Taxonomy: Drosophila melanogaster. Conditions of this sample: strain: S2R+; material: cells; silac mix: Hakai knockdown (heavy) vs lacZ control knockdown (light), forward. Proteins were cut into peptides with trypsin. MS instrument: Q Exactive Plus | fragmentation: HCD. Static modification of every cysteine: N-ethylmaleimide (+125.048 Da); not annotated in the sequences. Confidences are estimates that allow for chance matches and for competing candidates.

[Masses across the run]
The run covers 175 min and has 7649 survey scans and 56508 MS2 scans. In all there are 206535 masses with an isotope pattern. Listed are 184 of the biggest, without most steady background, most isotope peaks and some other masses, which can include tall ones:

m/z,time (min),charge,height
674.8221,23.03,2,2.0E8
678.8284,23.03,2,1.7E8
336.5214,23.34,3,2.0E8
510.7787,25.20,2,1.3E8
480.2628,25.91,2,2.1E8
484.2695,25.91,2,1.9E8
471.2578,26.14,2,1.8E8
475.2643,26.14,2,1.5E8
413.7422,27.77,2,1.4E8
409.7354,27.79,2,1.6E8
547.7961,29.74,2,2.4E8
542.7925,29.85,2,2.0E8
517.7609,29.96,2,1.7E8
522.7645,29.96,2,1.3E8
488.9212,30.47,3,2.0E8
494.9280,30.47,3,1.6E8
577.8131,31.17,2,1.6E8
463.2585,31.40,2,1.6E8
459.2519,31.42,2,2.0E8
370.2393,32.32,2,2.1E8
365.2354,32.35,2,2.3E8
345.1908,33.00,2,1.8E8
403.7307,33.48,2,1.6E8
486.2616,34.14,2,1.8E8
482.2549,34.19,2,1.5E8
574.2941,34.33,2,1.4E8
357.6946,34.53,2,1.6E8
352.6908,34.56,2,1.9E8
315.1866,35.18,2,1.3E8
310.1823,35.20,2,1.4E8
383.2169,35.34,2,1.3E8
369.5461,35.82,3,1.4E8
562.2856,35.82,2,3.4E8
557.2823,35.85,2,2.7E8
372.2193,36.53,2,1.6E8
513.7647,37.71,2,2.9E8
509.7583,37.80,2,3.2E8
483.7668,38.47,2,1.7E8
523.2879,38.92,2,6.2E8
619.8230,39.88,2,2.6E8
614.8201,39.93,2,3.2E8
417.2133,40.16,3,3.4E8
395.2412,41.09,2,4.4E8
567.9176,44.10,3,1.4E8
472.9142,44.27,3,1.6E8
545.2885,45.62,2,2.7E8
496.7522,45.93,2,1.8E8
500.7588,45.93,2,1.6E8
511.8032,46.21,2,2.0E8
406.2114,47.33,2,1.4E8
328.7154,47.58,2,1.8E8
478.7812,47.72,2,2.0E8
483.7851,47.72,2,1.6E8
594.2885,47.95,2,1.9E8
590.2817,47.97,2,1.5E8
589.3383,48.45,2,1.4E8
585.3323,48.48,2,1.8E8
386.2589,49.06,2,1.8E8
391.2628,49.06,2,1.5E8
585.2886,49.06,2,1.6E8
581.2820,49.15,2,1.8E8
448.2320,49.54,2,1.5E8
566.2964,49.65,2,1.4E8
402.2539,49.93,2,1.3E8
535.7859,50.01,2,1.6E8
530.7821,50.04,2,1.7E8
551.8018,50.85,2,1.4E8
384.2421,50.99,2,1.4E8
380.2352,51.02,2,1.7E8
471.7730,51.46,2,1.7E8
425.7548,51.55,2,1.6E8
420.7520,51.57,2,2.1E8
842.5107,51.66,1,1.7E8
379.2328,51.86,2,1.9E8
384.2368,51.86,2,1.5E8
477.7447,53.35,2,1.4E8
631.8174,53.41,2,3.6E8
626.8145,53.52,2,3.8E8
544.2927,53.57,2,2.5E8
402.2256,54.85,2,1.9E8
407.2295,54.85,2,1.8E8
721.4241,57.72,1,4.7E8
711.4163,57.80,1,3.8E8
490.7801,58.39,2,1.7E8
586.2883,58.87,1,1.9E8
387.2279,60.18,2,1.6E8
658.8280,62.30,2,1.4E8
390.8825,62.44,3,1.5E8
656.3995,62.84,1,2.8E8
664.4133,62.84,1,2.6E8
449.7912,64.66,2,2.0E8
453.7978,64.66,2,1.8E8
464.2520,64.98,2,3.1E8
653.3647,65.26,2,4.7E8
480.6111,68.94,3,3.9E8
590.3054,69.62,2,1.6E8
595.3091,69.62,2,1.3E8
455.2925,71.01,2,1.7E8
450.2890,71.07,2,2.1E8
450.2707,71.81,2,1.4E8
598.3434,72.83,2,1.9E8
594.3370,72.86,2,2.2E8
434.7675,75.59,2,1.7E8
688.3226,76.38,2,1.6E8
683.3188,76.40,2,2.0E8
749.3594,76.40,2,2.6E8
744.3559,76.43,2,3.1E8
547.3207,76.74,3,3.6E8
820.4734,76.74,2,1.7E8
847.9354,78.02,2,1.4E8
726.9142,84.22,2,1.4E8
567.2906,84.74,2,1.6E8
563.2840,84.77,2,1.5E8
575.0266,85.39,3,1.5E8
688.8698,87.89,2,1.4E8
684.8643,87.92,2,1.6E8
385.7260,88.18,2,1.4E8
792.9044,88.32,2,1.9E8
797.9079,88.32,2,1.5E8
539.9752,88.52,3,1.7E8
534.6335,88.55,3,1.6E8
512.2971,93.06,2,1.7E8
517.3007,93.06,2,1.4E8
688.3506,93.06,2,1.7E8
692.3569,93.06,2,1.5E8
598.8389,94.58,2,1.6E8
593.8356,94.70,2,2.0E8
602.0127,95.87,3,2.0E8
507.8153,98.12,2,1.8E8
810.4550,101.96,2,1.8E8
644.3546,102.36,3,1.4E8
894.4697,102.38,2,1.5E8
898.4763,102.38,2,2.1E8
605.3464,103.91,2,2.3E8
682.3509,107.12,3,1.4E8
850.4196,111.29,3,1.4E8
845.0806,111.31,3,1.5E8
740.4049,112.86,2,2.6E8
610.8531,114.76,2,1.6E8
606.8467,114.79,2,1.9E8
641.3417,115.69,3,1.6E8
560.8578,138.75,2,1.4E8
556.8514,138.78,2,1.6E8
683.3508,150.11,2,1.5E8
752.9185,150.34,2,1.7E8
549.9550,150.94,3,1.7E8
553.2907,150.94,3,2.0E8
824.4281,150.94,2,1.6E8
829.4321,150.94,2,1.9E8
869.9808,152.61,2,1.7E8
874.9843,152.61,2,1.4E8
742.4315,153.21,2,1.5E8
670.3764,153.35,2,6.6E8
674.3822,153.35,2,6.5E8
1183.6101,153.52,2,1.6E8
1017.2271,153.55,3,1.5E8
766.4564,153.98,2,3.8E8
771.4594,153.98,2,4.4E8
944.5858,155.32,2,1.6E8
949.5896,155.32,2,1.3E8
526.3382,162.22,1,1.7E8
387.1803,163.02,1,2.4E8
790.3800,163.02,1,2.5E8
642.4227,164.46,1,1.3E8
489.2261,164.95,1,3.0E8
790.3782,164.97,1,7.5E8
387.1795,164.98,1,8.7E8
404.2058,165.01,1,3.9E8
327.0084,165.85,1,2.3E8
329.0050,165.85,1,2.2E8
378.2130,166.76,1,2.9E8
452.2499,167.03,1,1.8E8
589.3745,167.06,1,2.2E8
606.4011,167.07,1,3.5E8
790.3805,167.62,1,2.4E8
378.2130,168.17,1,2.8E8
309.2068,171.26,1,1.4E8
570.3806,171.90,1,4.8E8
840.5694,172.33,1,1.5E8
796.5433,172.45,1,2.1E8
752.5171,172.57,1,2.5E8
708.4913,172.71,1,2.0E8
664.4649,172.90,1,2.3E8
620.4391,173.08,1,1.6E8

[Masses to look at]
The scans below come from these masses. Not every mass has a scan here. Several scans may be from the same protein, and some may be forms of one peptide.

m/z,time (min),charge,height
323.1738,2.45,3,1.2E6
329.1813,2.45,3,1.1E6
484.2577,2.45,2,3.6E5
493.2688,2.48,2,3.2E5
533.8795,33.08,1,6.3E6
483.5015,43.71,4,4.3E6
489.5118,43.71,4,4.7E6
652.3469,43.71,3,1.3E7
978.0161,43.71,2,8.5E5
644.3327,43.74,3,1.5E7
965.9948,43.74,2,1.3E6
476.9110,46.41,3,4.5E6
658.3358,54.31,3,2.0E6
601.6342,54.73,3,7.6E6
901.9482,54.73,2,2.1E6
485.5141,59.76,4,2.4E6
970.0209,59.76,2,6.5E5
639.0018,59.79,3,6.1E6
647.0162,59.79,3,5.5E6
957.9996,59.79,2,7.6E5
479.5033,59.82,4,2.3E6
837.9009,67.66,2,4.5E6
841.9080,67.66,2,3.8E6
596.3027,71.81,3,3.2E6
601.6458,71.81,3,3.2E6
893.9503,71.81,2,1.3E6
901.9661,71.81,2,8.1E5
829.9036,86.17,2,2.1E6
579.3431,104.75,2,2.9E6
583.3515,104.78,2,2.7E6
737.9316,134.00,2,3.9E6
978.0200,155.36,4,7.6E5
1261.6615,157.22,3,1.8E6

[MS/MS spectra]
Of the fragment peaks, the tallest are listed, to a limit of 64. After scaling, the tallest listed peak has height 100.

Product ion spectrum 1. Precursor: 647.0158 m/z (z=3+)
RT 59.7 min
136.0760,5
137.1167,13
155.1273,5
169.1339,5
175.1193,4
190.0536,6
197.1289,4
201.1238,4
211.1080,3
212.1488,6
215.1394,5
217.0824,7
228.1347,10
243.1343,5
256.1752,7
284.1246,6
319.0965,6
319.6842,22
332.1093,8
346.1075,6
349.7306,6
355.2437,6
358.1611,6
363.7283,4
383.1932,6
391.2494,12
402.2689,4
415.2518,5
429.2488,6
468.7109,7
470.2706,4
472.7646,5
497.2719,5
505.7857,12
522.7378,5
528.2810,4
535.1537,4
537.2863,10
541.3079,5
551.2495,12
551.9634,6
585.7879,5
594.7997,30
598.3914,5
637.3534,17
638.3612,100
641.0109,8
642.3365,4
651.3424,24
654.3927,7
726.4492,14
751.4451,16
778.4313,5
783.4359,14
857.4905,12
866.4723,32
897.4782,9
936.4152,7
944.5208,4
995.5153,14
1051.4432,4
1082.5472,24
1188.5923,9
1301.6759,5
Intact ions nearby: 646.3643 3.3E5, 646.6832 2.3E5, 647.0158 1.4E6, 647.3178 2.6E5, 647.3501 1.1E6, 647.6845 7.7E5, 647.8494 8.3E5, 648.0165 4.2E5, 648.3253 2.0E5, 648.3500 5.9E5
Proposed peptide: K[+8.0142]K[+8.0142]EPVGAMSEDLPADVTK[+8.0142]
Estimated probability: 99%
Assigned peaks:
137.1167 → b2++
155.1273 → y1
169.1339 → internal-PV-CO
197.1289 → internal-PV
201.1238 → internal-VT
217.0824 → internal-SE
228.1347 → internal-VGA
256.1752 → y2
284.1246 → internal-PAD
319.6842 → y6++
332.1093 → internal-SED
355.2437 → y3
358.1611 → internal-EDL
363.7283 → b7++
383.1932 → internal-EPVG
402.2689 → b3
429.2488 → b8++
470.2706 → y4
472.7646 → b9++
528.2810 → b10-H2O++
537.2863 → b10++
541.3079 → y5
594.7997 → b11++
598.3914 → b5
638.3612 → y6
641.0109 → precursor-H2O+++
642.3365 → b12-H2O++
651.3424 → b12++
726.4492 → b7
751.4451 → y7
857.4905 → b8
866.4723 → y8
944.5208 → b9
995.5153 → y9
1082.5472 → y10
1188.5923 → b11
1301.6759 → b12

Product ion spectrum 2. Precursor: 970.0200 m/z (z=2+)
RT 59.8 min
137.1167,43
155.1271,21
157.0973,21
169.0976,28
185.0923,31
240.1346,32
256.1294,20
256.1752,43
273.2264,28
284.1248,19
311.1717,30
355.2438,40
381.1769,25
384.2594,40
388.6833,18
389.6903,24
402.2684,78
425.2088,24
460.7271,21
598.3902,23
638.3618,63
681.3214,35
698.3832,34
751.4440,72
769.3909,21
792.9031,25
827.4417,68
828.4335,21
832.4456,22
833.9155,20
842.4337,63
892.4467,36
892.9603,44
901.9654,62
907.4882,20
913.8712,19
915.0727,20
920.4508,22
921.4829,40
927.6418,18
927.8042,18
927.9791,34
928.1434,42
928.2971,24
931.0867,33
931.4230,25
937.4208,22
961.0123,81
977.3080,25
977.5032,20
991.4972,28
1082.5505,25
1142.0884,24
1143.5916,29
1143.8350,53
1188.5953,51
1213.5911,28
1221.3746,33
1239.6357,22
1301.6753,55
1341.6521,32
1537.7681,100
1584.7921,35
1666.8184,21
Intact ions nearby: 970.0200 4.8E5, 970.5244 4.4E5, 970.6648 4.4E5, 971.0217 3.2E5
Same neutral mass as scan 1, in a different charge state and at about the same time. The peaks in common include scan 1's b11, b12, y1, y2, y3, y6, y7 and y10.
Proposed peptide: K[+8.0142]K[+8.0142]EPVGAMSEDLPADVTK[+8.0142]
Estimated probability: 99%
Assigned peaks:
137.1167 → y1-H2O
155.1271 → y1
157.0973 → internal-VG
169.0976 → internal-PA
256.1752 → y2
273.2264 → b2
284.1248 → internal-PAD
355.2438 → y3
384.2594 → b3-H2O
402.2684 → b3
598.3902 → b5
638.3618 → y6
751.4440 → y7
769.3909 → y15++
792.9031 → b15++
833.9155 → y16++
842.4337 → b16++
892.9603 → b17++
901.9654 → y17++
961.0123 → precursor-H2O++
977.5032 → y9-H2O
1082.5505 → y10
1188.5953 → b11
1213.5911 → y11
1301.6753 → b12
1341.6521 → y13
1537.7681 → y15
1584.7921 → b15
1666.8184 → y16

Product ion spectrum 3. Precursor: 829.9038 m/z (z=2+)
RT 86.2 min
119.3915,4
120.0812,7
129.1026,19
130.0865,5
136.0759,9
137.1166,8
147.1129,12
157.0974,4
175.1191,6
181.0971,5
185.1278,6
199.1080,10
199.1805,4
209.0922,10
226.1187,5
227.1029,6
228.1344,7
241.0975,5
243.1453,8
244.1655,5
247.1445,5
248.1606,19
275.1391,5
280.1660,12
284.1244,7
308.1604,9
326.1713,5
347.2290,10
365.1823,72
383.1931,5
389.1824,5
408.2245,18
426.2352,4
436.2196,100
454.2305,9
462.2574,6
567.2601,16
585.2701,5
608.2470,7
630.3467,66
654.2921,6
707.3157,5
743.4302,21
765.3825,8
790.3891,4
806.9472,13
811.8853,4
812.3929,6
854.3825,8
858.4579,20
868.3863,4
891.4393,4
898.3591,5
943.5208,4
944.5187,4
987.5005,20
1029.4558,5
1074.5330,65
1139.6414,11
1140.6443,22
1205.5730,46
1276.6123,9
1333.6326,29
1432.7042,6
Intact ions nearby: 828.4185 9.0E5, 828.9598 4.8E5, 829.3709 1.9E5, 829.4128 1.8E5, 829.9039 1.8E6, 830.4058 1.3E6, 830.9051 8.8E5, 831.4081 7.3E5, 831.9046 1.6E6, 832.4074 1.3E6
Proposed peptide: EPVGAMSEDLPADVTK
Estimated probability: 99%
Assigned peaks:
129.1026 → y1-H2O
130.0865 → y1-NH3
147.1129 → y1
157.0974 → internal-VG
199.1080 → a2
209.0922 → b2-H2O
227.1029 → b2
228.1344 → internal-VGA
248.1606 → y2
284.1244 → internal-PAD
308.1604 → b3-H2O
326.1713 → b3
347.2290 → y3
365.1823 → b4-H2O
383.1931 → b4
426.2352 → a5
436.2196 → b5-H2O
454.2305 → b5
462.2574 → y4
567.2601 → b6-H2O
585.2701 → b6
630.3467 → y6
654.2921 → b7-H2O
743.4302 → y7
765.3825 → y15++
858.4579 → y8
898.3591 → b9-H2O
987.5005 → y9
1029.4558 → b10
1074.5330 → y10
1205.5730 → y11
1276.6123 → y12
1333.6326 → y13
1432.7042 → y14

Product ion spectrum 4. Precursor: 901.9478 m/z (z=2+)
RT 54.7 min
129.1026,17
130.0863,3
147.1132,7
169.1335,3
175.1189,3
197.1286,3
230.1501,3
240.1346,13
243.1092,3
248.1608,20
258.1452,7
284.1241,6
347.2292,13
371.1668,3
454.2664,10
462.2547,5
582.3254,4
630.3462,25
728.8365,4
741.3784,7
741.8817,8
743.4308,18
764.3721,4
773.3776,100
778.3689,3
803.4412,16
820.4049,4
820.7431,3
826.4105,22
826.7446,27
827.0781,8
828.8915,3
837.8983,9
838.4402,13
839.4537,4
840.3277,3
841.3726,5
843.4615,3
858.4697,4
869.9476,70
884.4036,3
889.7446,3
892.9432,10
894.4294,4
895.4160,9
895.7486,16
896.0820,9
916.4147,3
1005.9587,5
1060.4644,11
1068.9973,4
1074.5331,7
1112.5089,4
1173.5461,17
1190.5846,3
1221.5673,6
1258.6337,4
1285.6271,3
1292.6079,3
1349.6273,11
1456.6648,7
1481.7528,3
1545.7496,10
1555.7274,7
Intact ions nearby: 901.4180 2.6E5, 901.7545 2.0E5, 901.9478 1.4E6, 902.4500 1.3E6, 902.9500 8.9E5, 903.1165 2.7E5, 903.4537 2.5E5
Relative to scan 3, this peptide measures about 144.09 Da heavier. Shared peaks include scan 3's y1, y2, y3, y4, y6, y7 and y10. Shifted by that mass: scan 3's b10 to 1173.5461 (b11 here).
Proposed peptide: KEPVGAM[+15.9949]SEDLPADVTK
Estimated probability: 99%
Assigned peaks:
129.1026 → y1-H2O
130.0863 → y1-NH3
147.1132 → y1
169.1335 → internal-PV-CO
197.1286 → internal-PV
230.1501 → a2
240.1346 → b2-H2O
248.1608 → y2
258.1452 → b2
284.1241 → internal-PAD
347.2292 → y3
454.2664 → b4
462.2547 → y4
582.3254 → b6
630.3462 → y6
728.8365 → b14++
741.3784 → y15-CH4SO++
741.8817 → y15-CH4SO++ isotope
743.4308 → y7
764.3721 → y15-H2O++
773.3776 → y15++
778.3689 → b15++
828.8915 → b16++
837.8983 → y16++
869.9476 → precursor-CH4SO++
892.9432 → precursor-H2O++
1060.4644 → b10
1074.5331 → y10
1173.5461 → b11
1221.5673 → y11
1285.6271 → y13-CH4SO
1292.6079 → y12
1349.6273 → y13
1456.6648 → b14
1481.7528 → y15-CH4SO
1545.7496 → y15
1555.7274 → b15

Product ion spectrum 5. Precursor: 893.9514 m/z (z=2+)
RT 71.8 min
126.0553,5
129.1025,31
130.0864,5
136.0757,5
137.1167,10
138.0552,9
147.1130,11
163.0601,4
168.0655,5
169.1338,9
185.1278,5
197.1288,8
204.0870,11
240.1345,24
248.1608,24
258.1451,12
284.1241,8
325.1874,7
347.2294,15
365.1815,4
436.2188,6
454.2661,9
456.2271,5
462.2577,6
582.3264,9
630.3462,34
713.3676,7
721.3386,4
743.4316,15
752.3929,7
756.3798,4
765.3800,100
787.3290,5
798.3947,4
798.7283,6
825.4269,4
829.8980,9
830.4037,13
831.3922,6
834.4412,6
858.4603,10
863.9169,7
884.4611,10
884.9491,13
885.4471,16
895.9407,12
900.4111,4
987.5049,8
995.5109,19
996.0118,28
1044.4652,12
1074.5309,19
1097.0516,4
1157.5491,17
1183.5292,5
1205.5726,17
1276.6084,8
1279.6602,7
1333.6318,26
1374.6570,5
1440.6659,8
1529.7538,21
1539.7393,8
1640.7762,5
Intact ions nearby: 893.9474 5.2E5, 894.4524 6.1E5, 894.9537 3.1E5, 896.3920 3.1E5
Relative to scan 4, the neutral mass is about 15.99 Da lighter. Shared peaks include that scan's b6, y1, y2, y3, y4, y6, y7 and y10. Moved by the same mass: scan 4's b10 to 1044.4652, b11 to 1157.5491, b14 to 1440.6659, b15 to 1539.7393, y11 to 1205.5726.
Proposed peptide: KEPVGAMSEDLPADVTK
Estimated probability: 99%
Assigned peaks:
129.1025 → y1-H2O
130.0864 → y1-NH3
147.1130 → y1
169.1338 → internal-PV-CO
197.1288 → internal-PV
240.1345 → b2-H2O
248.1608 → y2
258.1451 → b2
284.1241 → internal-PAD
325.1874 → internal-PVGA
347.2294 → y3
454.2661 → b4
456.2271 → internal-PVGAM
462.2577 → y4
582.3264 → b6
630.3462 → y6
713.3676 → b7
743.4316 → y7
756.3798 → y15-H2O++
765.3800 → y15++
829.8980 → y16++
830.4037 → y16++ isotope
858.4603 → y8
884.9491 → precursor-H2O++
885.4471 → precursor-H2O++ isotope
987.5049 → y9
1044.4652 → b10
1074.5309 → y10
1157.5491 → b11
1205.5726 → y11
1276.6084 → y12
1333.6318 → y13
1440.6659 → b14
1529.7538 → y15
1539.7393 → b15
1640.7762 → b16

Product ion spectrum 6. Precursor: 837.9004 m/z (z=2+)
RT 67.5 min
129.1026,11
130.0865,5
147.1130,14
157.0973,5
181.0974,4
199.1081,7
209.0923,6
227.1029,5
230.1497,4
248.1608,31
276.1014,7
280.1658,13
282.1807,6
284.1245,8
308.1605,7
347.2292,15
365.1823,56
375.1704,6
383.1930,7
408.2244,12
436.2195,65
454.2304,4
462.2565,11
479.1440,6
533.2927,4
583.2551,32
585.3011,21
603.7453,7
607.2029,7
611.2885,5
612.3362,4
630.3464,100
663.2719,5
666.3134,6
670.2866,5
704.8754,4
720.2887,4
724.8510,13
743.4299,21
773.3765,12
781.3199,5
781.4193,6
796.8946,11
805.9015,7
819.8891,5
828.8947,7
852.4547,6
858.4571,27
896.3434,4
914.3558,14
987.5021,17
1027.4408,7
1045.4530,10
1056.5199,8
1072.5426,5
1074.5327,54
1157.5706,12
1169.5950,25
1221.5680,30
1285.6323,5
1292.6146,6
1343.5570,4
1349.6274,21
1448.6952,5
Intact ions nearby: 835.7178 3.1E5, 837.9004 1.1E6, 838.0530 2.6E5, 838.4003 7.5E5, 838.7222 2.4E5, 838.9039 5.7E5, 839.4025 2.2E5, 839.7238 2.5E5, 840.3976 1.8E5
Compared with scan 3, this peptide measures about 15.99 Da heavier. Recurring here: scan 3's y2, y3, y4, y6, y7, y8, y9 and y10. Moved by the same mass: that scan's b10 to 1045.4530, y11 to 1221.5680, y12 to 1292.6146, y13 to 1349.6274, y14 to 1448.6952.
Proposed peptide: EPVGAM[+15.9949]SEDLPADVTK
Estimated probability: 99%
Assigned peaks:
129.1026 → y1-H2O
130.0865 → y1-NH3
147.1130 → y1
157.0973 → internal-VG
199.1081 → a2
209.0923 → b2-H2O
227.1029 → b2
230.1497 → y2-H2O
248.1608 → y2
276.1014 → internal-GAM[+15.9949]
282.1807 → internal-LPA
284.1245 → internal-PAD
308.1605 → b3-H2O
347.2292 → y3
365.1823 → b4-H2O
375.1704 → internal-VGAM[+15.9949]
383.1930 → b4
436.2195 → b5-H2O
454.2304 → b5
462.2565 → y4
479.1440 → internal-M[+15.9949]SED
533.2927 → y5
583.2551 → b6-H2O
611.2885 → y11++
612.3362 → y6-H2O
630.3464 → y6
666.3134 → y13-H2O++
670.2866 → b7-H2O
724.8510 → y14++
743.4299 → y7
773.3765 → y15++
805.9015 → precursor-CH4SO++
828.8947 → precursor-H2O++
858.4571 → y8
914.3558 → b9-H2O
987.5021 → y9
1027.4408 → b10-H2O
1045.4530 → b10
1056.5199 → y10-H2O
1074.5327 → y10
1157.5706 → y11-CH4SO
1221.5680 → y11
1285.6323 → y13-CH4SO
1292.6146 → y12
1349.6274 → y13
1448.6952 → y14

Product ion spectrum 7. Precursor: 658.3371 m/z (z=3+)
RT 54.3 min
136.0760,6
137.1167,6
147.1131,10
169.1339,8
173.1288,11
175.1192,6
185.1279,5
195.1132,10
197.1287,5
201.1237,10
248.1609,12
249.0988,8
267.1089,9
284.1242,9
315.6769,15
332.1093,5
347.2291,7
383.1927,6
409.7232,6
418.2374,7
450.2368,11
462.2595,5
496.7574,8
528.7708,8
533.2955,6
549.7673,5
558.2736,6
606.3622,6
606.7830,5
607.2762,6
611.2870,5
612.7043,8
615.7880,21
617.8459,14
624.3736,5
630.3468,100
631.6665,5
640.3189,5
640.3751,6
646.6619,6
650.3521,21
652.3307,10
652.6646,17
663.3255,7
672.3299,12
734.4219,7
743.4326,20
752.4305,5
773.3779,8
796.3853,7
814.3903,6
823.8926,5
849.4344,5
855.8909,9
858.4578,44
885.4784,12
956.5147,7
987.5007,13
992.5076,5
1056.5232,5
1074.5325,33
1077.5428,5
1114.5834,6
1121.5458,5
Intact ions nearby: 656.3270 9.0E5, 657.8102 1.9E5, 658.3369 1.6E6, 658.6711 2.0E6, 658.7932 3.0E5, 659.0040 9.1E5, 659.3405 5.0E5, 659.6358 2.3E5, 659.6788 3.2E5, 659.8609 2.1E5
Compared with scan 4, the neutral mass is about 170.11 Da heavier. Recurring here: scan 4's y1, y2, y3, y4, y6, y7, y10 and y15++. Moved by the same mass: scan 4's b4 to 624.3736 (b5 here), b6 to 752.4305 (b7 here).
Proposed peptide: [+42.0106]-KKEPVGAM[+15.9949]SEDLPADVTK
Estimated probability: 90%
Assigned peaks:
147.1131 → y1
169.1339 → internal-PV-CO
173.1288 → internal-VT-CO
197.1287 → internal-PV
201.1237 → internal-VT
248.1609 → y2
284.1242 → internal-PAD
315.6769 → y6++
332.1093 → internal-SED
347.2291 → y3
383.1927 → internal-EPVG
450.2368 → b8++
462.2595 → y4
533.2955 → y5
558.2736 → b10++
606.3622 → b5-H2O
606.7830 → b11-H2O++
607.2762 → b11-NH3++
611.2870 → y11++
615.7880 → b11++
624.3736 → b5
630.3468 → y6
652.3307 → precursor-H2O+++
652.6646 → precursor-NH3+++
663.3255 → b12-H2O++
672.3299 → b12++
734.4219 → b7-H2O
743.4326 → y7
752.4305 → b7
773.3779 → y15++
858.4578 → y8
987.5007 → y9
1056.5232 → y10-H2O
1074.5325 → y10

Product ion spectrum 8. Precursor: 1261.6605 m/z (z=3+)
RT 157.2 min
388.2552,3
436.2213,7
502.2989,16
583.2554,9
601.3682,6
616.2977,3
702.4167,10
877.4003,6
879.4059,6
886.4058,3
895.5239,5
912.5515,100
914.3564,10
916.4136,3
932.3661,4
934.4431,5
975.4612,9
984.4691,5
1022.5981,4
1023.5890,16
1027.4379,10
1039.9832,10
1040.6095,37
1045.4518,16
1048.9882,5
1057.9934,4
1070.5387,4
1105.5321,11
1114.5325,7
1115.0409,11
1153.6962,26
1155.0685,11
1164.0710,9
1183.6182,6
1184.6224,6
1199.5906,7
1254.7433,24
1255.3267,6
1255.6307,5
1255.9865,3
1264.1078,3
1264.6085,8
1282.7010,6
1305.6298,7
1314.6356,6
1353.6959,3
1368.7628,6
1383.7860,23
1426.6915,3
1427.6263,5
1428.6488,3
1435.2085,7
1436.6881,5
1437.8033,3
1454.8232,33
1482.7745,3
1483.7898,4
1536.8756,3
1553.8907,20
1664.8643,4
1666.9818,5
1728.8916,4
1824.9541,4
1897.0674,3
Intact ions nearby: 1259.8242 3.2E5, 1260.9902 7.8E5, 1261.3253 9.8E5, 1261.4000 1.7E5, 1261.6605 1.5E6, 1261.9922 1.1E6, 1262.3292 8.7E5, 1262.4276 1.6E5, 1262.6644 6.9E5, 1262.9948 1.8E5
Proposed peptide: EPVGAM[+15.9949]SEDLPADVTKDLTEIVAETLQPLTVNQIK with an M+2 precursor
Estimated probability: 99%
Assigned peaks:
388.2552 → y3
436.2213 → b5-H2O
502.2989 → y4
583.2554 → b6-H2O
601.3682 → y5
702.4167 → y6
877.4003 → b17-H2O++
886.4058 → b17++
895.5239 → y8-NH3
912.5515 → y8
914.3564 → b9-H2O
932.3661 → b9
934.4431 → b18-NH3++
984.4691 → b19-H2O++
1022.5981 → y9-H2O
1023.5890 → y9-NH3
1027.4379 → b10-H2O
1040.6095 → y9
1045.4518 → b10
1048.9882 → b20-H2O++
1057.9934 → b20++
1105.5321 → b21-H2O++
1114.5325 → b21++
1115.0409 → b21++ isotope
1153.6962 → y10
1155.0685 → b22-H2O++
1164.0710 → b22++
1199.5906 → b23++
1254.7433 → y11
1264.1078 → b24++
1264.6085 → b24++ isotope
1305.6298 → b25-H2O++
1314.6356 → b25++
1368.7628 → y25++
1383.7860 → y12
1426.6915 → b27-NH3++
1427.6263 → b14
1435.2085 → b27++
1437.8033 → y13-NH3
1454.8232 → y13
1536.8756 → y14-NH3
1553.8907 → y14
1666.9818 → y15
1897.0674 → y17

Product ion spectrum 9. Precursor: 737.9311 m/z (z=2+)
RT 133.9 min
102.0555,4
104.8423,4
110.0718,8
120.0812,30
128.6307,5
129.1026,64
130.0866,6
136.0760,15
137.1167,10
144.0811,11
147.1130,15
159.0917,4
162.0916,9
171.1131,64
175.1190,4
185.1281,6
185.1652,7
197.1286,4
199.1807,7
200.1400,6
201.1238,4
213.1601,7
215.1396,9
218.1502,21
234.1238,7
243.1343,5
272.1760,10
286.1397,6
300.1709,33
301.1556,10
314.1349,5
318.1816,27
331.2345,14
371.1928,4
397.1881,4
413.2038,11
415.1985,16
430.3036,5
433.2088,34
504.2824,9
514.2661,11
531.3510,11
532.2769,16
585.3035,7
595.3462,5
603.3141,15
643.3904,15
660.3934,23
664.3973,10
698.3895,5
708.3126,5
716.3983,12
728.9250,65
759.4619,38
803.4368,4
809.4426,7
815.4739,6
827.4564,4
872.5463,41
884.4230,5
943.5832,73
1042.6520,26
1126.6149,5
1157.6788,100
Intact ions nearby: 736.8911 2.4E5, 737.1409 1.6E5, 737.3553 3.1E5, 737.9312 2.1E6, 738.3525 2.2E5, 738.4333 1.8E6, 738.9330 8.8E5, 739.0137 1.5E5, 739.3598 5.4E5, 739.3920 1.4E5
Proposed peptide: [+42.0106]-FKDVALVETVIAK
Estimated probability: 85%
Assigned peaks:
102.0555 → Imm-E
120.0812 → Imm-F
129.1026 → y1-H2O
130.0866 → y1-NH3
147.1130 → y1
162.0916 → a1
171.1131 → internal-VA
185.1281 → internal-AL
185.1652 → internal-LV-CO
200.1400 → y2-H2O
201.1238 → y2-NH3
213.1601 → internal-LV
218.1502 → y2
286.1397 → internal-DVA
300.1709 → b2-H2O
301.1556 → b2-NH3
318.1816 → b2
331.2345 → y3
415.1985 → b3-H2O
430.3036 → y4
433.2088 → b3
504.2824 → a4
514.2661 → b4-H2O
531.3510 → y5
532.2769 → b4
585.3035 → b5-H2O
603.3141 → b5
643.3904 → y12++
660.3934 → y6
698.3895 → b6-H2O
716.3983 → b6
728.9250 → precursor-H2O++
759.4619 → y7
815.4739 → b7
872.5463 → y8
943.5832 → y9
1042.6520 → y10
1126.6149 → b10-H2O
1157.6788 → y11

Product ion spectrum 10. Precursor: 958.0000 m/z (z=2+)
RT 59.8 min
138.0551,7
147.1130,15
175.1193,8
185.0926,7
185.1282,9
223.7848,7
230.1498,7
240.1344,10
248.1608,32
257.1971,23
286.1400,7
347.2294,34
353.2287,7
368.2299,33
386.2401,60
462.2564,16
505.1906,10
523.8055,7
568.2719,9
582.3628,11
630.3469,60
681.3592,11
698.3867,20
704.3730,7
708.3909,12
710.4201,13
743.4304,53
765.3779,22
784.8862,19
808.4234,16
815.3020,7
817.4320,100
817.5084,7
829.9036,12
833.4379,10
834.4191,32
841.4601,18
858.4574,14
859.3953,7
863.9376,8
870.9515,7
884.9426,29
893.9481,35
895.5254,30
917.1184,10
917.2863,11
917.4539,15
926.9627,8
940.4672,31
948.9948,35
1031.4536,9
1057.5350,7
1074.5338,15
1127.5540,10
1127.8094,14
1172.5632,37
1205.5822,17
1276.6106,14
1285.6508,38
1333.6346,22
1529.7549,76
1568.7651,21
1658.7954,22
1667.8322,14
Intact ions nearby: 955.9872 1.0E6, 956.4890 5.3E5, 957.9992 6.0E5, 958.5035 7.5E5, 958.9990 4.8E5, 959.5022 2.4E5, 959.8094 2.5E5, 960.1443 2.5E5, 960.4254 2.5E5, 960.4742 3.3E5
Compared with scan 5, the neutral mass is about 128.10 Da heavier. Recurring here: that scan's y8, y10, y11, y12, y13, y15, y15++ and y16++. Moved by the same mass: scan 5's b2 to 386.2401 (b3 here), b4 to 582.3628 (b5 here), b6 to 710.4201 (b7 here), b7 to 841.4601 (b8 here), b10 to 1172.5632 (b11 here).
Proposed peptide: KKEPVGAMSEDLPADVTK
Estimated probability: 99%
Assigned peaks:
147.1130 → y1
230.1498 → y2-H2O
248.1608 → y2
257.1971 → b2
286.1400 → internal-ADV
347.2294 → y3
368.2299 → b3-H2O
386.2401 → b3
462.2564 → y4
582.3628 → b5
630.3469 → y6
710.4201 → b7
743.4304 → y7
765.3779 → y15++
784.8862 → b15++
829.9036 → y16++
834.4191 → b16++
841.4601 → b8
858.4574 → y8
884.9426 → b17++
893.9481 → y17++
948.9948 → precursor-H2O++
1057.5350 → b10
1074.5338 → y10
1172.5632 → b11
1205.5822 → y11
1276.6106 → y12
1285.6508 → b12
1333.6346 → y13
1529.7549 → y15
1568.7651 → b15
1658.7954 → y16
1667.8322 → b16

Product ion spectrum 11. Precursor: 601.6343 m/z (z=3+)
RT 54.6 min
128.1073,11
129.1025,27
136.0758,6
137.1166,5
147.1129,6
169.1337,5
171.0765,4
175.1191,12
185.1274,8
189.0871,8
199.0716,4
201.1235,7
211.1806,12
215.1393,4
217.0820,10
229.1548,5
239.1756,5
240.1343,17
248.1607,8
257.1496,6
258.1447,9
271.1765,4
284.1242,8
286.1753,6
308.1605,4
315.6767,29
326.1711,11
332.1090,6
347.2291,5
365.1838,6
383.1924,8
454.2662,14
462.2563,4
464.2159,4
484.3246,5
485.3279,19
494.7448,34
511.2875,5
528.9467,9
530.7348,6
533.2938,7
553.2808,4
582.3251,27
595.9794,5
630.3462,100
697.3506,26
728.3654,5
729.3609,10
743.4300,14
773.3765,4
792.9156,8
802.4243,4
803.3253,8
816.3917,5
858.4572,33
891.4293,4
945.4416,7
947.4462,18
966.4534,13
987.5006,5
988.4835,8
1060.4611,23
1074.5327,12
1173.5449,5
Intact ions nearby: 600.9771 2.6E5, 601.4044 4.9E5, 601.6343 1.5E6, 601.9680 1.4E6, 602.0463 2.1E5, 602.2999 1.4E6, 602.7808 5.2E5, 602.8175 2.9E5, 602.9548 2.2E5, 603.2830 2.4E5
The same neutral mass as scan 4, at another charge and at about the same time. Shared peaks include that scan's y1, y2, y3, y4, y6, y7, y10 and y15++.
Proposed peptide: KEPVGAM[+15.9949]SEDLPADVTK
Estimated probability: 99%
Assigned peaks:
129.1025 → y1-H2O
147.1129 → y1
189.0871 → internal-SE-CO
199.0716 → internal-SE-H2O
201.1235 → internal-VT
217.0820 → internal-SE
240.1343 → b2-H2O
248.1607 → y2
258.1447 → b2
284.1242 → internal-PAD
308.1605 → internal-EPV-H2O
315.6767 → y6++
326.1711 → internal-EPV
332.1090 → internal-SED
347.2291 → y3
365.1838 → b7++
383.1924 → internal-EPVG
454.2662 → b4
462.2563 → y4
464.2159 → b9-H2O++
511.2875 → b5
530.7348 → b10++
533.2938 → y5
582.3251 → b6
630.3462 → y6
729.3609 → b7
743.4300 → y7
773.3765 → y15++
816.3917 → b8
858.4572 → y8
945.4416 → b9
987.5006 → y9
1060.4611 → b10
1074.5327 → y10
1173.5449 → b11

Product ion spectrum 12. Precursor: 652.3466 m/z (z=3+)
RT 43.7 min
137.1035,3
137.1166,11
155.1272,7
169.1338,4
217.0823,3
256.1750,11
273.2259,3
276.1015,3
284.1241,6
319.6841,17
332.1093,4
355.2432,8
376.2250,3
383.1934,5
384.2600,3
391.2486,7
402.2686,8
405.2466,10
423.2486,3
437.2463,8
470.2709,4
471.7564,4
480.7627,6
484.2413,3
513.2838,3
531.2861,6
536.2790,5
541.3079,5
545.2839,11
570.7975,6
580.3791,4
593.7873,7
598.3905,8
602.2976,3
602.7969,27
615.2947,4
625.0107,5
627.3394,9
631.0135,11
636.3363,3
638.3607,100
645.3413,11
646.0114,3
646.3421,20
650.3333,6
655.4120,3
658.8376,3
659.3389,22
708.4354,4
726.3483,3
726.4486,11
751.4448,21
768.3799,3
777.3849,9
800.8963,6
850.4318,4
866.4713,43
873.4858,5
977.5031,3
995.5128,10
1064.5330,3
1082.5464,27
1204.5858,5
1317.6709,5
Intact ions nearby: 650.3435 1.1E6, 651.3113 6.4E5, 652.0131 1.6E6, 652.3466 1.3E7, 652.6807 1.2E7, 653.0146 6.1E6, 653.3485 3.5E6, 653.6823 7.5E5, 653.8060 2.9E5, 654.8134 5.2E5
Compared with scan 1, the neutral mass is about 15.99 Da heavier. Recurring here: scan 1's y4, y5, y6, y6++, y7, y8, y9 and y10. Shifted by that mass, divided by the ion's charge: scan 1's b8 to 873.4858, b8++ to 437.2463, b9++ to 480.7627, b10++ to 545.2839, b11 to 1204.5858.
Proposed peptide: K[+8.0142]K[+8.0142]EPVGAM[+15.9949]SEDLPADVTK[+8.0142]
Estimated probability: 99%
Assigned peaks:
137.1166 → b2++
155.1272 → y1
217.0823 → internal-SE
256.1750 → y2
273.2259 → b2
276.1015 → internal-GAM[+15.9949]
284.1241 → internal-PAD
319.6841 → y6++
332.1093 → internal-SED
355.2432 → y3
376.2250 → y7++
383.1934 → internal-EPVG
384.2600 → b3-H2O
402.2686 → b3
437.2463 → b8++
470.2709 → y4
471.7564 → b9-H2O++
480.7627 → b9++
484.2413 → internal-PADVT
536.2790 → b10-H2O++
541.3079 → y5
545.2839 → b10++
580.3791 → b5-H2O
593.7873 → b11-H2O++
598.3905 → b5
602.7969 → b11++
615.2947 → y11++
631.0135 → precursor-CH4SO+++
638.3607 → y6
646.3421 → precursor-H2O+++
650.3333 → b12-H2O++
655.4120 → b6
659.3389 → b12++
708.4354 → b7-H2O
726.4486 → b7
751.4448 → y7
768.3799 → y15-H2O++
777.3849 → y15++
800.8963 → b15++
850.4318 → b16++
866.4713 → y8
873.4858 → b8
977.5031 → y9-H2O
995.5128 → y9
1064.5330 → y10-H2O
1082.5464 → y10
1204.5858 → b11
1317.6709 → b12

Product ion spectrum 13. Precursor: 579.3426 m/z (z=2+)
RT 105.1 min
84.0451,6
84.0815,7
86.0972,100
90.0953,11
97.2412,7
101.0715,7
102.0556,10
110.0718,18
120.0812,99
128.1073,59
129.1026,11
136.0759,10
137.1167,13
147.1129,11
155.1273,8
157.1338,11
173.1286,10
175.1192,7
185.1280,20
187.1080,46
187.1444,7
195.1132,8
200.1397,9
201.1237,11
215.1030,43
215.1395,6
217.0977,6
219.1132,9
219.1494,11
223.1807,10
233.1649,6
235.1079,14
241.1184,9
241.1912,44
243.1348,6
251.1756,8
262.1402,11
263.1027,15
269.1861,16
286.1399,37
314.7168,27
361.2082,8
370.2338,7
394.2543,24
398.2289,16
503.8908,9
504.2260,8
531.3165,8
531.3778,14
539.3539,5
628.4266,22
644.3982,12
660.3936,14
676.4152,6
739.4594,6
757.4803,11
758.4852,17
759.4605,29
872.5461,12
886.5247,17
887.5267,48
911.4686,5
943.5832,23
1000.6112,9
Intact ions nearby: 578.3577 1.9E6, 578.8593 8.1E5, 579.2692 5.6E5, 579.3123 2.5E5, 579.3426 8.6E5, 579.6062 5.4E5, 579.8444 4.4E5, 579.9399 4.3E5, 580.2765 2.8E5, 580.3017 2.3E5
Relative to scan 9, this peptide measures about 317.18 Da lighter. The peaks in common include that scan's y1, y6, y7, y8 and y9. Shifted by that mass: that scan's b4 to 215.1030 (b2 here), b5 to 286.1399 (b3 here).
Proposed peptide: DVALVETVIAK
Estimated probability: 99%
Assigned peaks:
84.0451 → Imm-E-H2O
84.0815 → Imm-K-NH3
86.0972 → Imm-L/I
102.0556 → Imm-E
129.1026 → y1-H2O
147.1129 → y1
187.1080 → a2
200.1397 → y2-H2O
201.1237 → y2-NH3
215.1030 → b2
286.1399 → b3
660.3936 → y6
759.4605 → y7
872.5461 → y8
943.5832 → y9

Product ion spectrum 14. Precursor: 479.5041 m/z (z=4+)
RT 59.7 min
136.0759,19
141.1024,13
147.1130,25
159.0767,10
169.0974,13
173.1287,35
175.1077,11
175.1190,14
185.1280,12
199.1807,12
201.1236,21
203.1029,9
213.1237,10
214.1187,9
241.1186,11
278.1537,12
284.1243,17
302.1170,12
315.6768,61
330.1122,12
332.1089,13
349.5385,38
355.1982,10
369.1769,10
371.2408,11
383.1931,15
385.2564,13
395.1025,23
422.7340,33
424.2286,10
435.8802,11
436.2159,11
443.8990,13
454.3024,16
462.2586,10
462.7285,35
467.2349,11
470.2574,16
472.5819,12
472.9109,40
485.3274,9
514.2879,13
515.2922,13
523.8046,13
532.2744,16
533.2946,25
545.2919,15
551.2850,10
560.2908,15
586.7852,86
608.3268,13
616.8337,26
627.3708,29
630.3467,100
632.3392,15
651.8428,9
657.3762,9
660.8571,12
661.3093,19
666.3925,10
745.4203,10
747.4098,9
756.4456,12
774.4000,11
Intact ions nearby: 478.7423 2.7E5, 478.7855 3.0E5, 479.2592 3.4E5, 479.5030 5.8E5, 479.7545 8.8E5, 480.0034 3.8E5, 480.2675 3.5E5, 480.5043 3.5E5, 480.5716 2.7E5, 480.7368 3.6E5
Same neutral mass as scan 10, at another charge and at about the same time. The peaks in common include scan 10's y1, y4 and y6.
Proposed peptide: KKEPVGAMSEDLPADVTK
Estimated probability: 90%
Assigned peaks:
147.1130 → y1
284.1243 → internal-PAD
315.6768 → y6++
332.1089 → internal-SED
355.1982 → internal-KEP
383.1931 → y15++++
462.2586 → y4
533.2946 → y5
586.7852 → b11++
630.3467 → y6

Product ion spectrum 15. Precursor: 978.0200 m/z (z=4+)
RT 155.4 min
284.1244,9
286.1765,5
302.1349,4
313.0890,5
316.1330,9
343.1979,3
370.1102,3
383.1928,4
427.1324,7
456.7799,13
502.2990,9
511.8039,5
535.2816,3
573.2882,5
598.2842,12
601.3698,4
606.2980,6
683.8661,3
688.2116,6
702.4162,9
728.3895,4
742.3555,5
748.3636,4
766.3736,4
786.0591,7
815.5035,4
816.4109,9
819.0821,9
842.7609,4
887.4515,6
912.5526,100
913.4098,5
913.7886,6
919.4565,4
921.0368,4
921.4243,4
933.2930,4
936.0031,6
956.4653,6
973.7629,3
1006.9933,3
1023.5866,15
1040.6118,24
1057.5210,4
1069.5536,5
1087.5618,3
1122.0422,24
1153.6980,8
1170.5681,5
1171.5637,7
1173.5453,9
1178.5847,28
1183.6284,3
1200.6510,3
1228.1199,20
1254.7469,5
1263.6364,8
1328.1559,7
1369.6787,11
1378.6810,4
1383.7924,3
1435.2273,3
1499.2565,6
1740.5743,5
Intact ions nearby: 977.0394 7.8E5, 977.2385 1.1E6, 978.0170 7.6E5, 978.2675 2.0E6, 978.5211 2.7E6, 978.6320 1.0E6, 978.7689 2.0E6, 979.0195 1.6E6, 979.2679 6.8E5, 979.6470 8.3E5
Proposed peptide: KEPVGAM[+15.9949]SEDLPADVTKDLTEIVAETLQPLTVNQIK
Estimated probability: 90%
Assigned peaks:
284.1244 → internal-PAD
302.1349 → internal-AET
343.1979 → y6-NH3++
383.1928 → internal-EPVG
456.7799 → y8++
502.2990 → y4
511.8039 → y9-H2O++
601.3698 → y5
702.4162 → y6
748.3636 → b21+++
786.0591 → b22+++
815.5035 → y7
819.0821 → b23+++
842.7609 → b24+++
912.5526 → y8
919.4565 → b26+++
973.7629 → precursor-NH3++++
1006.9933 → b19++
1023.5866 → y9-NH3
1040.6118 → y9
1057.5210 → b20++
1122.0422 → b21++
1153.6980 → y10
1173.5453 → b11
1178.5847 → b22++
1228.1199 → b23++
1254.7469 → y11
1263.6364 → b24++
1328.1559 → b25++
1369.6787 → b26-H2O++
1378.6810 → b26++
1383.7924 → y12
1435.2273 → b27++
1499.2565 → b28++

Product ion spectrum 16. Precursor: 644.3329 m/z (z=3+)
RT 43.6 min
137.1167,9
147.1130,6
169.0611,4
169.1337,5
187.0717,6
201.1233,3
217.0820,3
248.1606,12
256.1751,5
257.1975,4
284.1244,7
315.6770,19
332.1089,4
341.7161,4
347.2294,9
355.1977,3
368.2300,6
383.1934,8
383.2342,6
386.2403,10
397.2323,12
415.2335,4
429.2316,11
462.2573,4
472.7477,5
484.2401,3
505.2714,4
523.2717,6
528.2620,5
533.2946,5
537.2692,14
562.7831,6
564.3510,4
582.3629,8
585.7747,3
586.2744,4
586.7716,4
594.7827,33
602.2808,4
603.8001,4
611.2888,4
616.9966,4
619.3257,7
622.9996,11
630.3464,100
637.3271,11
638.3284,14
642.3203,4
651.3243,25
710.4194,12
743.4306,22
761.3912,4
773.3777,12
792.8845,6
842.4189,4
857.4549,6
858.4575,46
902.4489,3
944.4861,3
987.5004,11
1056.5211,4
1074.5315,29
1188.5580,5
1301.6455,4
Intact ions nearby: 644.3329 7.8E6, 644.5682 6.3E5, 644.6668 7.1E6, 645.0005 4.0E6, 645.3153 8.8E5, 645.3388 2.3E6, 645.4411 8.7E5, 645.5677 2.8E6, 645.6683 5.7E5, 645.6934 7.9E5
Compared with scan 14, this peptide measures about 15.99 Da heavier. Shared peaks include scan 14's y1, y4, y5, y6 and y6++. Shifted by that mass, divided by the ion's charge: scan 14's b11++ to 594.7827.
Proposed peptide: KKEPVGAM[+15.9949]SEDLPADVTK
Estimated probability: 99%
Assigned peaks:
147.1130 → y1
187.0717 → internal-AD
201.1233 → internal-VT
217.0820 → internal-SE
248.1606 → y2
257.1975 → b2
284.1244 → internal-PAD
315.6770 → y6++
332.1089 → internal-SED
347.2294 → y3
355.1977 → internal-KEP
368.2300 → b3-H2O
383.1934 → internal-EPVG
386.2403 → b3
429.2316 → b8++
462.2573 → y4
472.7477 → b9++
484.2401 → internal-PADVT
528.2620 → b10-H2O++
533.2946 → y5
537.2692 → b10++
564.3510 → b5-H2O
582.3629 → b5
585.7747 → b11-H2O++
586.2744 → b11-NH3++
586.7716 → b11-NH3++ isotope
594.7827 → b11++
602.2808 → y11-H2O++
611.2888 → y11++
622.9996 → precursor-CH4SO+++
630.3464 → y6
638.3284 → precursor-H2O+++
642.3203 → b12-H2O++
651.3243 → b12++
710.4194 → b7
743.4306 → y7
773.3777 → y15++
792.8845 → b15++
842.4189 → b16++
857.4549 → b8
858.4575 → y8
944.4861 → b9
987.5004 → y9
1074.5315 → y10
1188.5580 → b11
1301.6455 → b12

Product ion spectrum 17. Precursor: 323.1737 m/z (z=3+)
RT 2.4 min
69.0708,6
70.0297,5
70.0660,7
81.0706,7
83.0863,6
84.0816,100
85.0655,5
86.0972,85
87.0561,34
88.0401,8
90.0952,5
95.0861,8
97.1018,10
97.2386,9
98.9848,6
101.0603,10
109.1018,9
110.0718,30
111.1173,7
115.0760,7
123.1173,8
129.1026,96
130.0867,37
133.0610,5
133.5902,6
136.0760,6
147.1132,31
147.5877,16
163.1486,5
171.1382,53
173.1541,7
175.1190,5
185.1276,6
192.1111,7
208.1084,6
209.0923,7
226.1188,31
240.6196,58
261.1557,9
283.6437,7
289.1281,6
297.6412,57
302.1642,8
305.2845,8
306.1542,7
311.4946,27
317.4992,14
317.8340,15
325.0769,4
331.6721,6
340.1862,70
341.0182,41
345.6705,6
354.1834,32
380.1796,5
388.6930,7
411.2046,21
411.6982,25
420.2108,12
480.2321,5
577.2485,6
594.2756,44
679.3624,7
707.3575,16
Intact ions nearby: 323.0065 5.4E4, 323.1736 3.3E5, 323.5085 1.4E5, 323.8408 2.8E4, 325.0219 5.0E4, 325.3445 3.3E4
Proposed peptide: HRADNLNK
Estimated probability: 99%
Assigned peaks:
84.0816 → Imm-K-NH3
86.0972 → Imm-L/I
87.0561 → Imm-N
88.0401 → Imm-D
110.0718 → Imm-H
129.1026 → y1-H2O
130.0867 → y1-NH3
147.1132 → y1
147.5877 → b2++
240.6196 → b4++
261.1557 → y2
289.1281 → b5-NH3++
297.6412 → b5++
317.4992 → precursor-NH3+++
317.8340 → precursor-NH3+++ isotope
345.6705 → b6-NH3++
354.1834 → b6++
411.2046 → b7++
480.2321 → b4
577.2485 → b5-NH3
594.2756 → b5
679.3624 → a6
707.3575 → b6

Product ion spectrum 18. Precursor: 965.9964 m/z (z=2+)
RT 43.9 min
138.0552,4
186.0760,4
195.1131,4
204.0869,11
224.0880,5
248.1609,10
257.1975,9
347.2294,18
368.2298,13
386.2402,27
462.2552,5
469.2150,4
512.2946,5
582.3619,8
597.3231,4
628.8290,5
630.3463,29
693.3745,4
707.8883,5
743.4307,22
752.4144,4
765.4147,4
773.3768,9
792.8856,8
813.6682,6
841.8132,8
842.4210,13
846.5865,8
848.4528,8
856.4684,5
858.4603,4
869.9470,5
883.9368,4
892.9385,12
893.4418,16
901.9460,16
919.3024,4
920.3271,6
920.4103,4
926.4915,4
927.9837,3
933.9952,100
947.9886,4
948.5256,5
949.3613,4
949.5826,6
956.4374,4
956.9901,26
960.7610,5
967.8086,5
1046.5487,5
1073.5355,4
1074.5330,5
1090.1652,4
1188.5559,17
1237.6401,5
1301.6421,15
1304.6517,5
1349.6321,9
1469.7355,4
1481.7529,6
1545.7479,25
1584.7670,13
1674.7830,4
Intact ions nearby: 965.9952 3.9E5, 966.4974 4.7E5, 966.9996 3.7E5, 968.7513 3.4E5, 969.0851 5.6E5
The same neutral mass as scan 16, in a different charge state and at about the same time. Recurring here: scan 16's y2, y3, y4, y6, y7, y8, y10 and y15++.
Proposed peptide: KKEPVGAM[+15.9949]SEDLPADVTK
Estimated probability: 99%
Assigned peaks:
248.1609 → y2
257.1975 → b2
347.2294 → y3
368.2298 → b3-H2O
386.2402 → b3
462.2552 → y4
582.3619 → b5
630.3463 → y6
743.4307 → y7
773.3768 → y15++
792.8856 → b15++
842.4210 → b16++
858.4603 → y8
869.9470 → y17-CH4SO++
883.9368 → b17-H2O++
892.9385 → b17++
893.4418 → y17-NH3++
901.9460 → y17++
933.9952 → precursor-CH4SO++
956.9901 → precursor-H2O++
1073.5355 → b10
1074.5330 → y10
1188.5559 → b11
1237.6401 → b12-CH4SO
1301.6421 → b12
1349.6321 → y13
1469.7355 → b14
1481.7529 → y15-CH4SO
1545.7479 → y15
1584.7670 → b15
1674.7830 → y16

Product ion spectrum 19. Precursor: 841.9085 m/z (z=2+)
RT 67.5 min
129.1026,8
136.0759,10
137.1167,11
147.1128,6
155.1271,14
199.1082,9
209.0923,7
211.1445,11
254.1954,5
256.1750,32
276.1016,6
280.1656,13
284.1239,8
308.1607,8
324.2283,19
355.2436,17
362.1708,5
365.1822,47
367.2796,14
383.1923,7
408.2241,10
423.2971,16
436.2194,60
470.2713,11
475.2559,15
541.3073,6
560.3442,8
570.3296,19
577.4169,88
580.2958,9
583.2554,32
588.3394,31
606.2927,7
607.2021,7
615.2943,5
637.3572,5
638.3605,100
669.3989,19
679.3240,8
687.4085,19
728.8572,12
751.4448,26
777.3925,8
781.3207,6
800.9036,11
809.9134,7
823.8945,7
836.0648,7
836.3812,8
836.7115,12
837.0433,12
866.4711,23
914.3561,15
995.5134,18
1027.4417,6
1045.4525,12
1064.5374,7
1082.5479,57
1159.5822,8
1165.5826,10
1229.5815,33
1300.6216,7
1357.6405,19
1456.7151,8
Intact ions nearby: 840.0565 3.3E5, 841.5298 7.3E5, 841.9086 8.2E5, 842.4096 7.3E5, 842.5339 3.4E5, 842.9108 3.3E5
Compared with scan 6, the neutral mass is about 8.02 Da heavier. Recurring here: that scan's b4 and b10. Shifted by that mass: scan 6's y1 to 155.1271, y2 to 256.1750, y3 to 355.2436, y4 to 470.2713, y5 to 541.3073.
Proposed peptide: EPVGAM[+15.9949]SEDLPADVTK[+8.0142]
Estimated probability: 99%
Assigned peaks:
137.1167 → y1-H2O
155.1271 → y1
199.1082 → a2
209.0923 → b2-H2O
211.1445 → internal-LP
256.1750 → y2
276.1016 → internal-GAM[+15.9949]
284.1239 → internal-PAD
308.1607 → b3-H2O
355.2436 → y3
365.1822 → b4-H2O
383.1923 → b4
436.2194 → b5-H2O
470.2713 → y4
541.3073 → y5
583.2554 → b6-H2O
606.2927 → y11-H2O++
615.2943 → y11++
638.3605 → y6
679.3240 → y13++
728.8572 → y14++
751.4448 → y7
866.4711 → y8
914.3561 → b9-H2O
995.5134 → y9
1027.4417 → b10-H2O
1045.4525 → b10
1064.5374 → y10-H2O
1082.5479 → y10
1165.5826 → y11-CH4SO
1229.5815 → y11
1300.6216 → y12
1357.6405 → y13
1456.7151 → y14

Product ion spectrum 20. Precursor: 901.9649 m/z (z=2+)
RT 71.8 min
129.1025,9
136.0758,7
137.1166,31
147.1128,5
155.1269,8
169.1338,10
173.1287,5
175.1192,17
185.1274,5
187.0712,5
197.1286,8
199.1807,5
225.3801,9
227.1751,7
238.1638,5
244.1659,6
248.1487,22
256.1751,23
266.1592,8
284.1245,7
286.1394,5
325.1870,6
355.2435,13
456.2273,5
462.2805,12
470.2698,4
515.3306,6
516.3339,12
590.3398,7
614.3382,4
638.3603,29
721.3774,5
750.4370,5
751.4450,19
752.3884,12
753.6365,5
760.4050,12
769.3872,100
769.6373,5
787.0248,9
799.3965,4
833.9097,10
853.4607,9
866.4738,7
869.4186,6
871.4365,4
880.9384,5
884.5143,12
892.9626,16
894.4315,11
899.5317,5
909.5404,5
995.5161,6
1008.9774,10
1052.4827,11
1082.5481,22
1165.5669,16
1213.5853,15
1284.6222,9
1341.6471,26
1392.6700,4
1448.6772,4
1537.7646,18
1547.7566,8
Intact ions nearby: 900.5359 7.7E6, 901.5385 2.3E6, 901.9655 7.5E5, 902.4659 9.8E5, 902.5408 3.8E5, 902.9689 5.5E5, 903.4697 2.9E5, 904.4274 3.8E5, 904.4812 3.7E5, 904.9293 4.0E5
Compared with scan 2, this peptide measures about 136.11 Da lighter. Recurring here: that scan's y6, y7, y10, y11, y13, y15, y15++ and y16++. Moved by the same mass: that scan's b3 to 266.1592 (b2 here), b5 to 462.2805 (b4 here), b11 to 1052.4827 (b10 here), b12 to 1165.5669 (b11 here), b15 to 1448.6772 (b14 here).
Proposed peptide: K[+8.0142]EPVGAMSEDLPADVTK[+8.0142]
Estimated probability: 99%
Assigned peaks:
137.1166 → y1-H2O
155.1269 → y1
169.1338 → internal-PV-CO
187.0712 → internal-AD
197.1286 → internal-PV
238.1638 → a2
248.1487 → b2-H2O
256.1751 → y2
266.1592 → b2
284.1245 → internal-PAD
286.1394 → internal-ADV
325.1870 → internal-PVGA
355.2435 → y3
456.2273 → internal-PVGAM
462.2805 → b4
470.2698 → y4
590.3398 → b6
638.3603 → y6
721.3774 → b7
751.4450 → y7
769.3872 → y15++
833.9097 → y16++
866.4738 → y8
892.9626 → precursor-H2O++
995.5161 → y9
1052.4827 → b10
1082.5481 → y10
1165.5669 → b11
1213.5853 → y11
1284.6222 → y12
1341.6471 → y13
1448.6772 → b14
1537.7646 → y15
1547.7566 → b15

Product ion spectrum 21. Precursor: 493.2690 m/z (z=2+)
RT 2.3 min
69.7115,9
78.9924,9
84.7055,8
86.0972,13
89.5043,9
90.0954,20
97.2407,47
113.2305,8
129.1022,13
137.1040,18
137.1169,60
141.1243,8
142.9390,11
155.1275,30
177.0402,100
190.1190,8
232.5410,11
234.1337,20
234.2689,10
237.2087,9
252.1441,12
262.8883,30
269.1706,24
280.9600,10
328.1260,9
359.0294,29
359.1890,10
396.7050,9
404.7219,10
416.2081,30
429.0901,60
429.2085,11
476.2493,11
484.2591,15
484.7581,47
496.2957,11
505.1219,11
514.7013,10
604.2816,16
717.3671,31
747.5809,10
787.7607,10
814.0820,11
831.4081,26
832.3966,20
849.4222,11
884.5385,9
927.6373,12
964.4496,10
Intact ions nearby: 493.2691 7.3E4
Proposed peptide: HR[+10.0083]ADNLNK[+8.0142]
Estimated probability: 98%
Assigned peaks:
86.0972 → Imm-L/I
137.1169 → y1-H2O
155.1275 → y1
252.1441 → y2-NH3
269.1706 → y2
359.1890 → b6++
416.2081 → b7++
484.2591 → precursor-H2O++
484.7581 → precursor-NH3++
496.2957 → y4
604.2816 → b5
717.3671 → b6
831.4081 → b7

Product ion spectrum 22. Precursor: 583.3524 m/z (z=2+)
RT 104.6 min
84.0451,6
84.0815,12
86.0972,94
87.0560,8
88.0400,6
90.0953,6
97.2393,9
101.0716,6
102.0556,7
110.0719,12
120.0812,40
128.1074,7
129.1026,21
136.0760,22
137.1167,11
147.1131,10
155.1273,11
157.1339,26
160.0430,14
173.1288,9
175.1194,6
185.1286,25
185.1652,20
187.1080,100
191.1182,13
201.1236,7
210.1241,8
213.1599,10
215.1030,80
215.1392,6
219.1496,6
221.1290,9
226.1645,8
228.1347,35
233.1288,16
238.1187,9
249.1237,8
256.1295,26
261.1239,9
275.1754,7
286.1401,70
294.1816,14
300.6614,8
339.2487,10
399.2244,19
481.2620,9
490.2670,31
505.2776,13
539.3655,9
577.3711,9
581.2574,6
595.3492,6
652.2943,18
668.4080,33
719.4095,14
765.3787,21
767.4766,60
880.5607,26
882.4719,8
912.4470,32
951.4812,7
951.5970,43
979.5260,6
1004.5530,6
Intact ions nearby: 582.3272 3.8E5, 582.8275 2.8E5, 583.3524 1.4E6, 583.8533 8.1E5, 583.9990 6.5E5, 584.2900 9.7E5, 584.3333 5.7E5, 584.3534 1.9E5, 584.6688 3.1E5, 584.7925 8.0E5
Against scan 13, this peptide measures about 8.02 Da heavier. Shared peaks include that scan's b2 and b3. Moved by the same mass: that scan's y1 to 155.1273, y6 to 668.4080, y7 to 767.4766, y8 to 880.5607, y9 to 951.5970.
Proposed peptide: DVALVETVIAK[+8.0142]
Estimated probability: 99%
Assigned peaks:
84.0451 → Imm-E-H2O
86.0972 → Imm-L/I
88.0400 → a1
102.0556 → Imm-E
137.1167 → y1-H2O
155.1273 → y1
157.1339 → internal-AL-CO
173.1288 → internal-TV-CO
185.1286 → internal-AL
185.1652 → internal-LV-CO
187.1080 → a2
201.1236 → internal-TV
213.1599 → internal-LV
215.1030 → b2
226.1645 → y2
286.1401 → b3
339.2487 → y3
399.2244 → b4
539.3655 → y5
668.4080 → y6
767.4766 → y7
880.5607 → y8
951.5970 → y9

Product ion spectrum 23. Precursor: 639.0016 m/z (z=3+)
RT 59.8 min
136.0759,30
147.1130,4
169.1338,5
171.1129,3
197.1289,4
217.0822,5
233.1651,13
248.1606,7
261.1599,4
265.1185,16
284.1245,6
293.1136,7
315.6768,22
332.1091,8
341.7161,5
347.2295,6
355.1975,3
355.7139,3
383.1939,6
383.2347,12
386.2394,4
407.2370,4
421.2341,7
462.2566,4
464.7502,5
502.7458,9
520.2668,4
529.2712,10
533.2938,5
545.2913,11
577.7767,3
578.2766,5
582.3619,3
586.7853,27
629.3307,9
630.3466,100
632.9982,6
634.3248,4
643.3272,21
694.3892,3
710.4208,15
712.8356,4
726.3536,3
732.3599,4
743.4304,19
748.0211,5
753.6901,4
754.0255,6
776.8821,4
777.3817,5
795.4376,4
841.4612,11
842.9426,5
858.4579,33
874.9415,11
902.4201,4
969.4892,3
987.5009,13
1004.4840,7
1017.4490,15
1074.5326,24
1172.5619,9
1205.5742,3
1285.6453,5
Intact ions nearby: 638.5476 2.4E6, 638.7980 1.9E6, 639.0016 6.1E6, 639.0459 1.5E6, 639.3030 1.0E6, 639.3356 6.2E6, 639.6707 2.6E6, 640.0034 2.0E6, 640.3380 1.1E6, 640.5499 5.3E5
The same neutral mass as scan 10, in a different charge state and at about the same time. Shared peaks include scan 10's y2, y3, y4, y6, y7, y8, y10 and y11.
Proposed peptide: KKEPVGAMSEDLPADVTK
Estimated probability: 99%
Assigned peaks:
147.1130 → y1
169.1338 → internal-PV-CO
197.1289 → internal-PV
217.0822 → internal-SE
248.1606 → y2
284.1245 → internal-PAD
315.6768 → y6++
332.1091 → internal-SED
347.2295 → y3
355.1975 → internal-KEP
355.7139 → b7++
383.1939 → internal-EPVG
386.2394 → b3
421.2341 → b8++
462.2566 → y4
464.7502 → b9++
520.2668 → b10-H2O++
529.2712 → b10++
533.2938 → y5
577.7767 → b11-H2O++
578.2766 → b11-NH3++
582.3619 → b5
586.7853 → b11++
630.3466 → y6
632.9982 → precursor-H2O+++
634.3248 → b12-H2O++
643.3272 → b12++
710.4208 → b7
743.4304 → y7
841.4612 → b8
858.4579 → y8
969.4892 → y9-H2O
987.5009 → y9
1074.5326 → y10
1172.5619 → b11
1205.5742 → y11
1285.6453 → b12

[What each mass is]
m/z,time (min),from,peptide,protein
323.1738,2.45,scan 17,HRADNLNK,SerRS
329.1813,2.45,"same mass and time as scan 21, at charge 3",HR[+10.0083]ADNLNK[+8.0142],SerRS
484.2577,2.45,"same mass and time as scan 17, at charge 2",HRADNLNK,SerRS
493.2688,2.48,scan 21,HR[+10.0083]ADNLNK[+8.0142],SerRS
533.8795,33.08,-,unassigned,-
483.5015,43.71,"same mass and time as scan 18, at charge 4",KKEPVGAM[+15.9949]SEDLPADVTK,SerRS
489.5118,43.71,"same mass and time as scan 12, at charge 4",K[+8.0142]K[+8.0142]EPVGAM[+15.9949]SEDLPADVTK[+8.0142],SerRS
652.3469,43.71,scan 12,K[+8.0142]K[+8.0142]EPVGAM[+15.9949]SEDLPADVTK[+8.0142],SerRS
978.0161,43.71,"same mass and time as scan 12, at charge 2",K[+8.0142]K[+8.0142]EPVGAM[+15.9949]SEDLPADVTK[+8.0142],SerRS
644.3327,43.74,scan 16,KKEPVGAM[+15.9949]SEDLPADVTK,SerRS
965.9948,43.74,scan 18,KKEPVGAM[+15.9949]SEDLPADVTK,SerRS
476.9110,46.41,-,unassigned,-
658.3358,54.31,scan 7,[+42.0106]-KKEPVGAM[+15.9949]SEDLPADVTK,SerRS
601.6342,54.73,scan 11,KEPVGAM[+15.9949]SEDLPADVTK,SerRS
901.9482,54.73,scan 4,KEPVGAM[+15.9949]SEDLPADVTK,SerRS
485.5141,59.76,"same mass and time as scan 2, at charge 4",K[+8.0142]K[+8.0142]EPVGAMSEDLPADVTK[+8.0142],SerRS
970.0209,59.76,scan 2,K[+8.0142]K[+8.0142]EPVGAMSEDLPADVTK[+8.0142],SerRS
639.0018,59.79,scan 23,KKEPVGAMSEDLPADVTK,SerRS
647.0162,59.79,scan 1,K[+8.0142]K[+8.0142]EPVGAMSEDLPADVTK[+8.0142],SerRS
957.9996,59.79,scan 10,KKEPVGAMSEDLPADVTK,SerRS
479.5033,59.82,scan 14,KKEPVGAMSEDLPADVTK,SerRS
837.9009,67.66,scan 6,EPVGAM[+15.9949]SEDLPADVTK,SerRS
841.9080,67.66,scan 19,EPVGAM[+15.9949]SEDLPADVTK[+8.0142],SerRS
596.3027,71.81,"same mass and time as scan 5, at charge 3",KEPVGAMSEDLPADVTK,SerRS
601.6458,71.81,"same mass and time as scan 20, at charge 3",K[+8.0142]EPVGAMSEDLPADVTK[+8.0142],SerRS
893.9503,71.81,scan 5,KEPVGAMSEDLPADVTK,SerRS
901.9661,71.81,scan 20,K[+8.0142]EPVGAMSEDLPADVTK[+8.0142],SerRS
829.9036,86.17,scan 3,EPVGAMSEDLPADVTK,SerRS
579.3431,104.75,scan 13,DVALVETVIAK,SerRS
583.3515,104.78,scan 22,DVALVETVIAK[+8.0142],SerRS
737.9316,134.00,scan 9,[+42.0106]-FKDVALVETVIAK,SerRS
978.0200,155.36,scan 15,KEPVGAM[+15.9949]SEDLPADVTKDLTEIVAETLQPLTVNQIK,SerRS
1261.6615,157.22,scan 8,EPVGAM[+15.9949]SEDLPADVTKDLTEIVAETLQPLTVNQIK with an M+2 precursor,SerRS

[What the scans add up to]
- Scans 1, 2, 3, 4, 5, 6, 7, 8, 9, 10, 11, 12, 13, 14, 15, 16, 17, 18, 19, 20, 21, 22 and 23: 8 peptides of serine--tRNA ligase (SerRS, Q9VQL1). These scans cover residues 27-39, 48-55 and 70-106 of its 501 residues.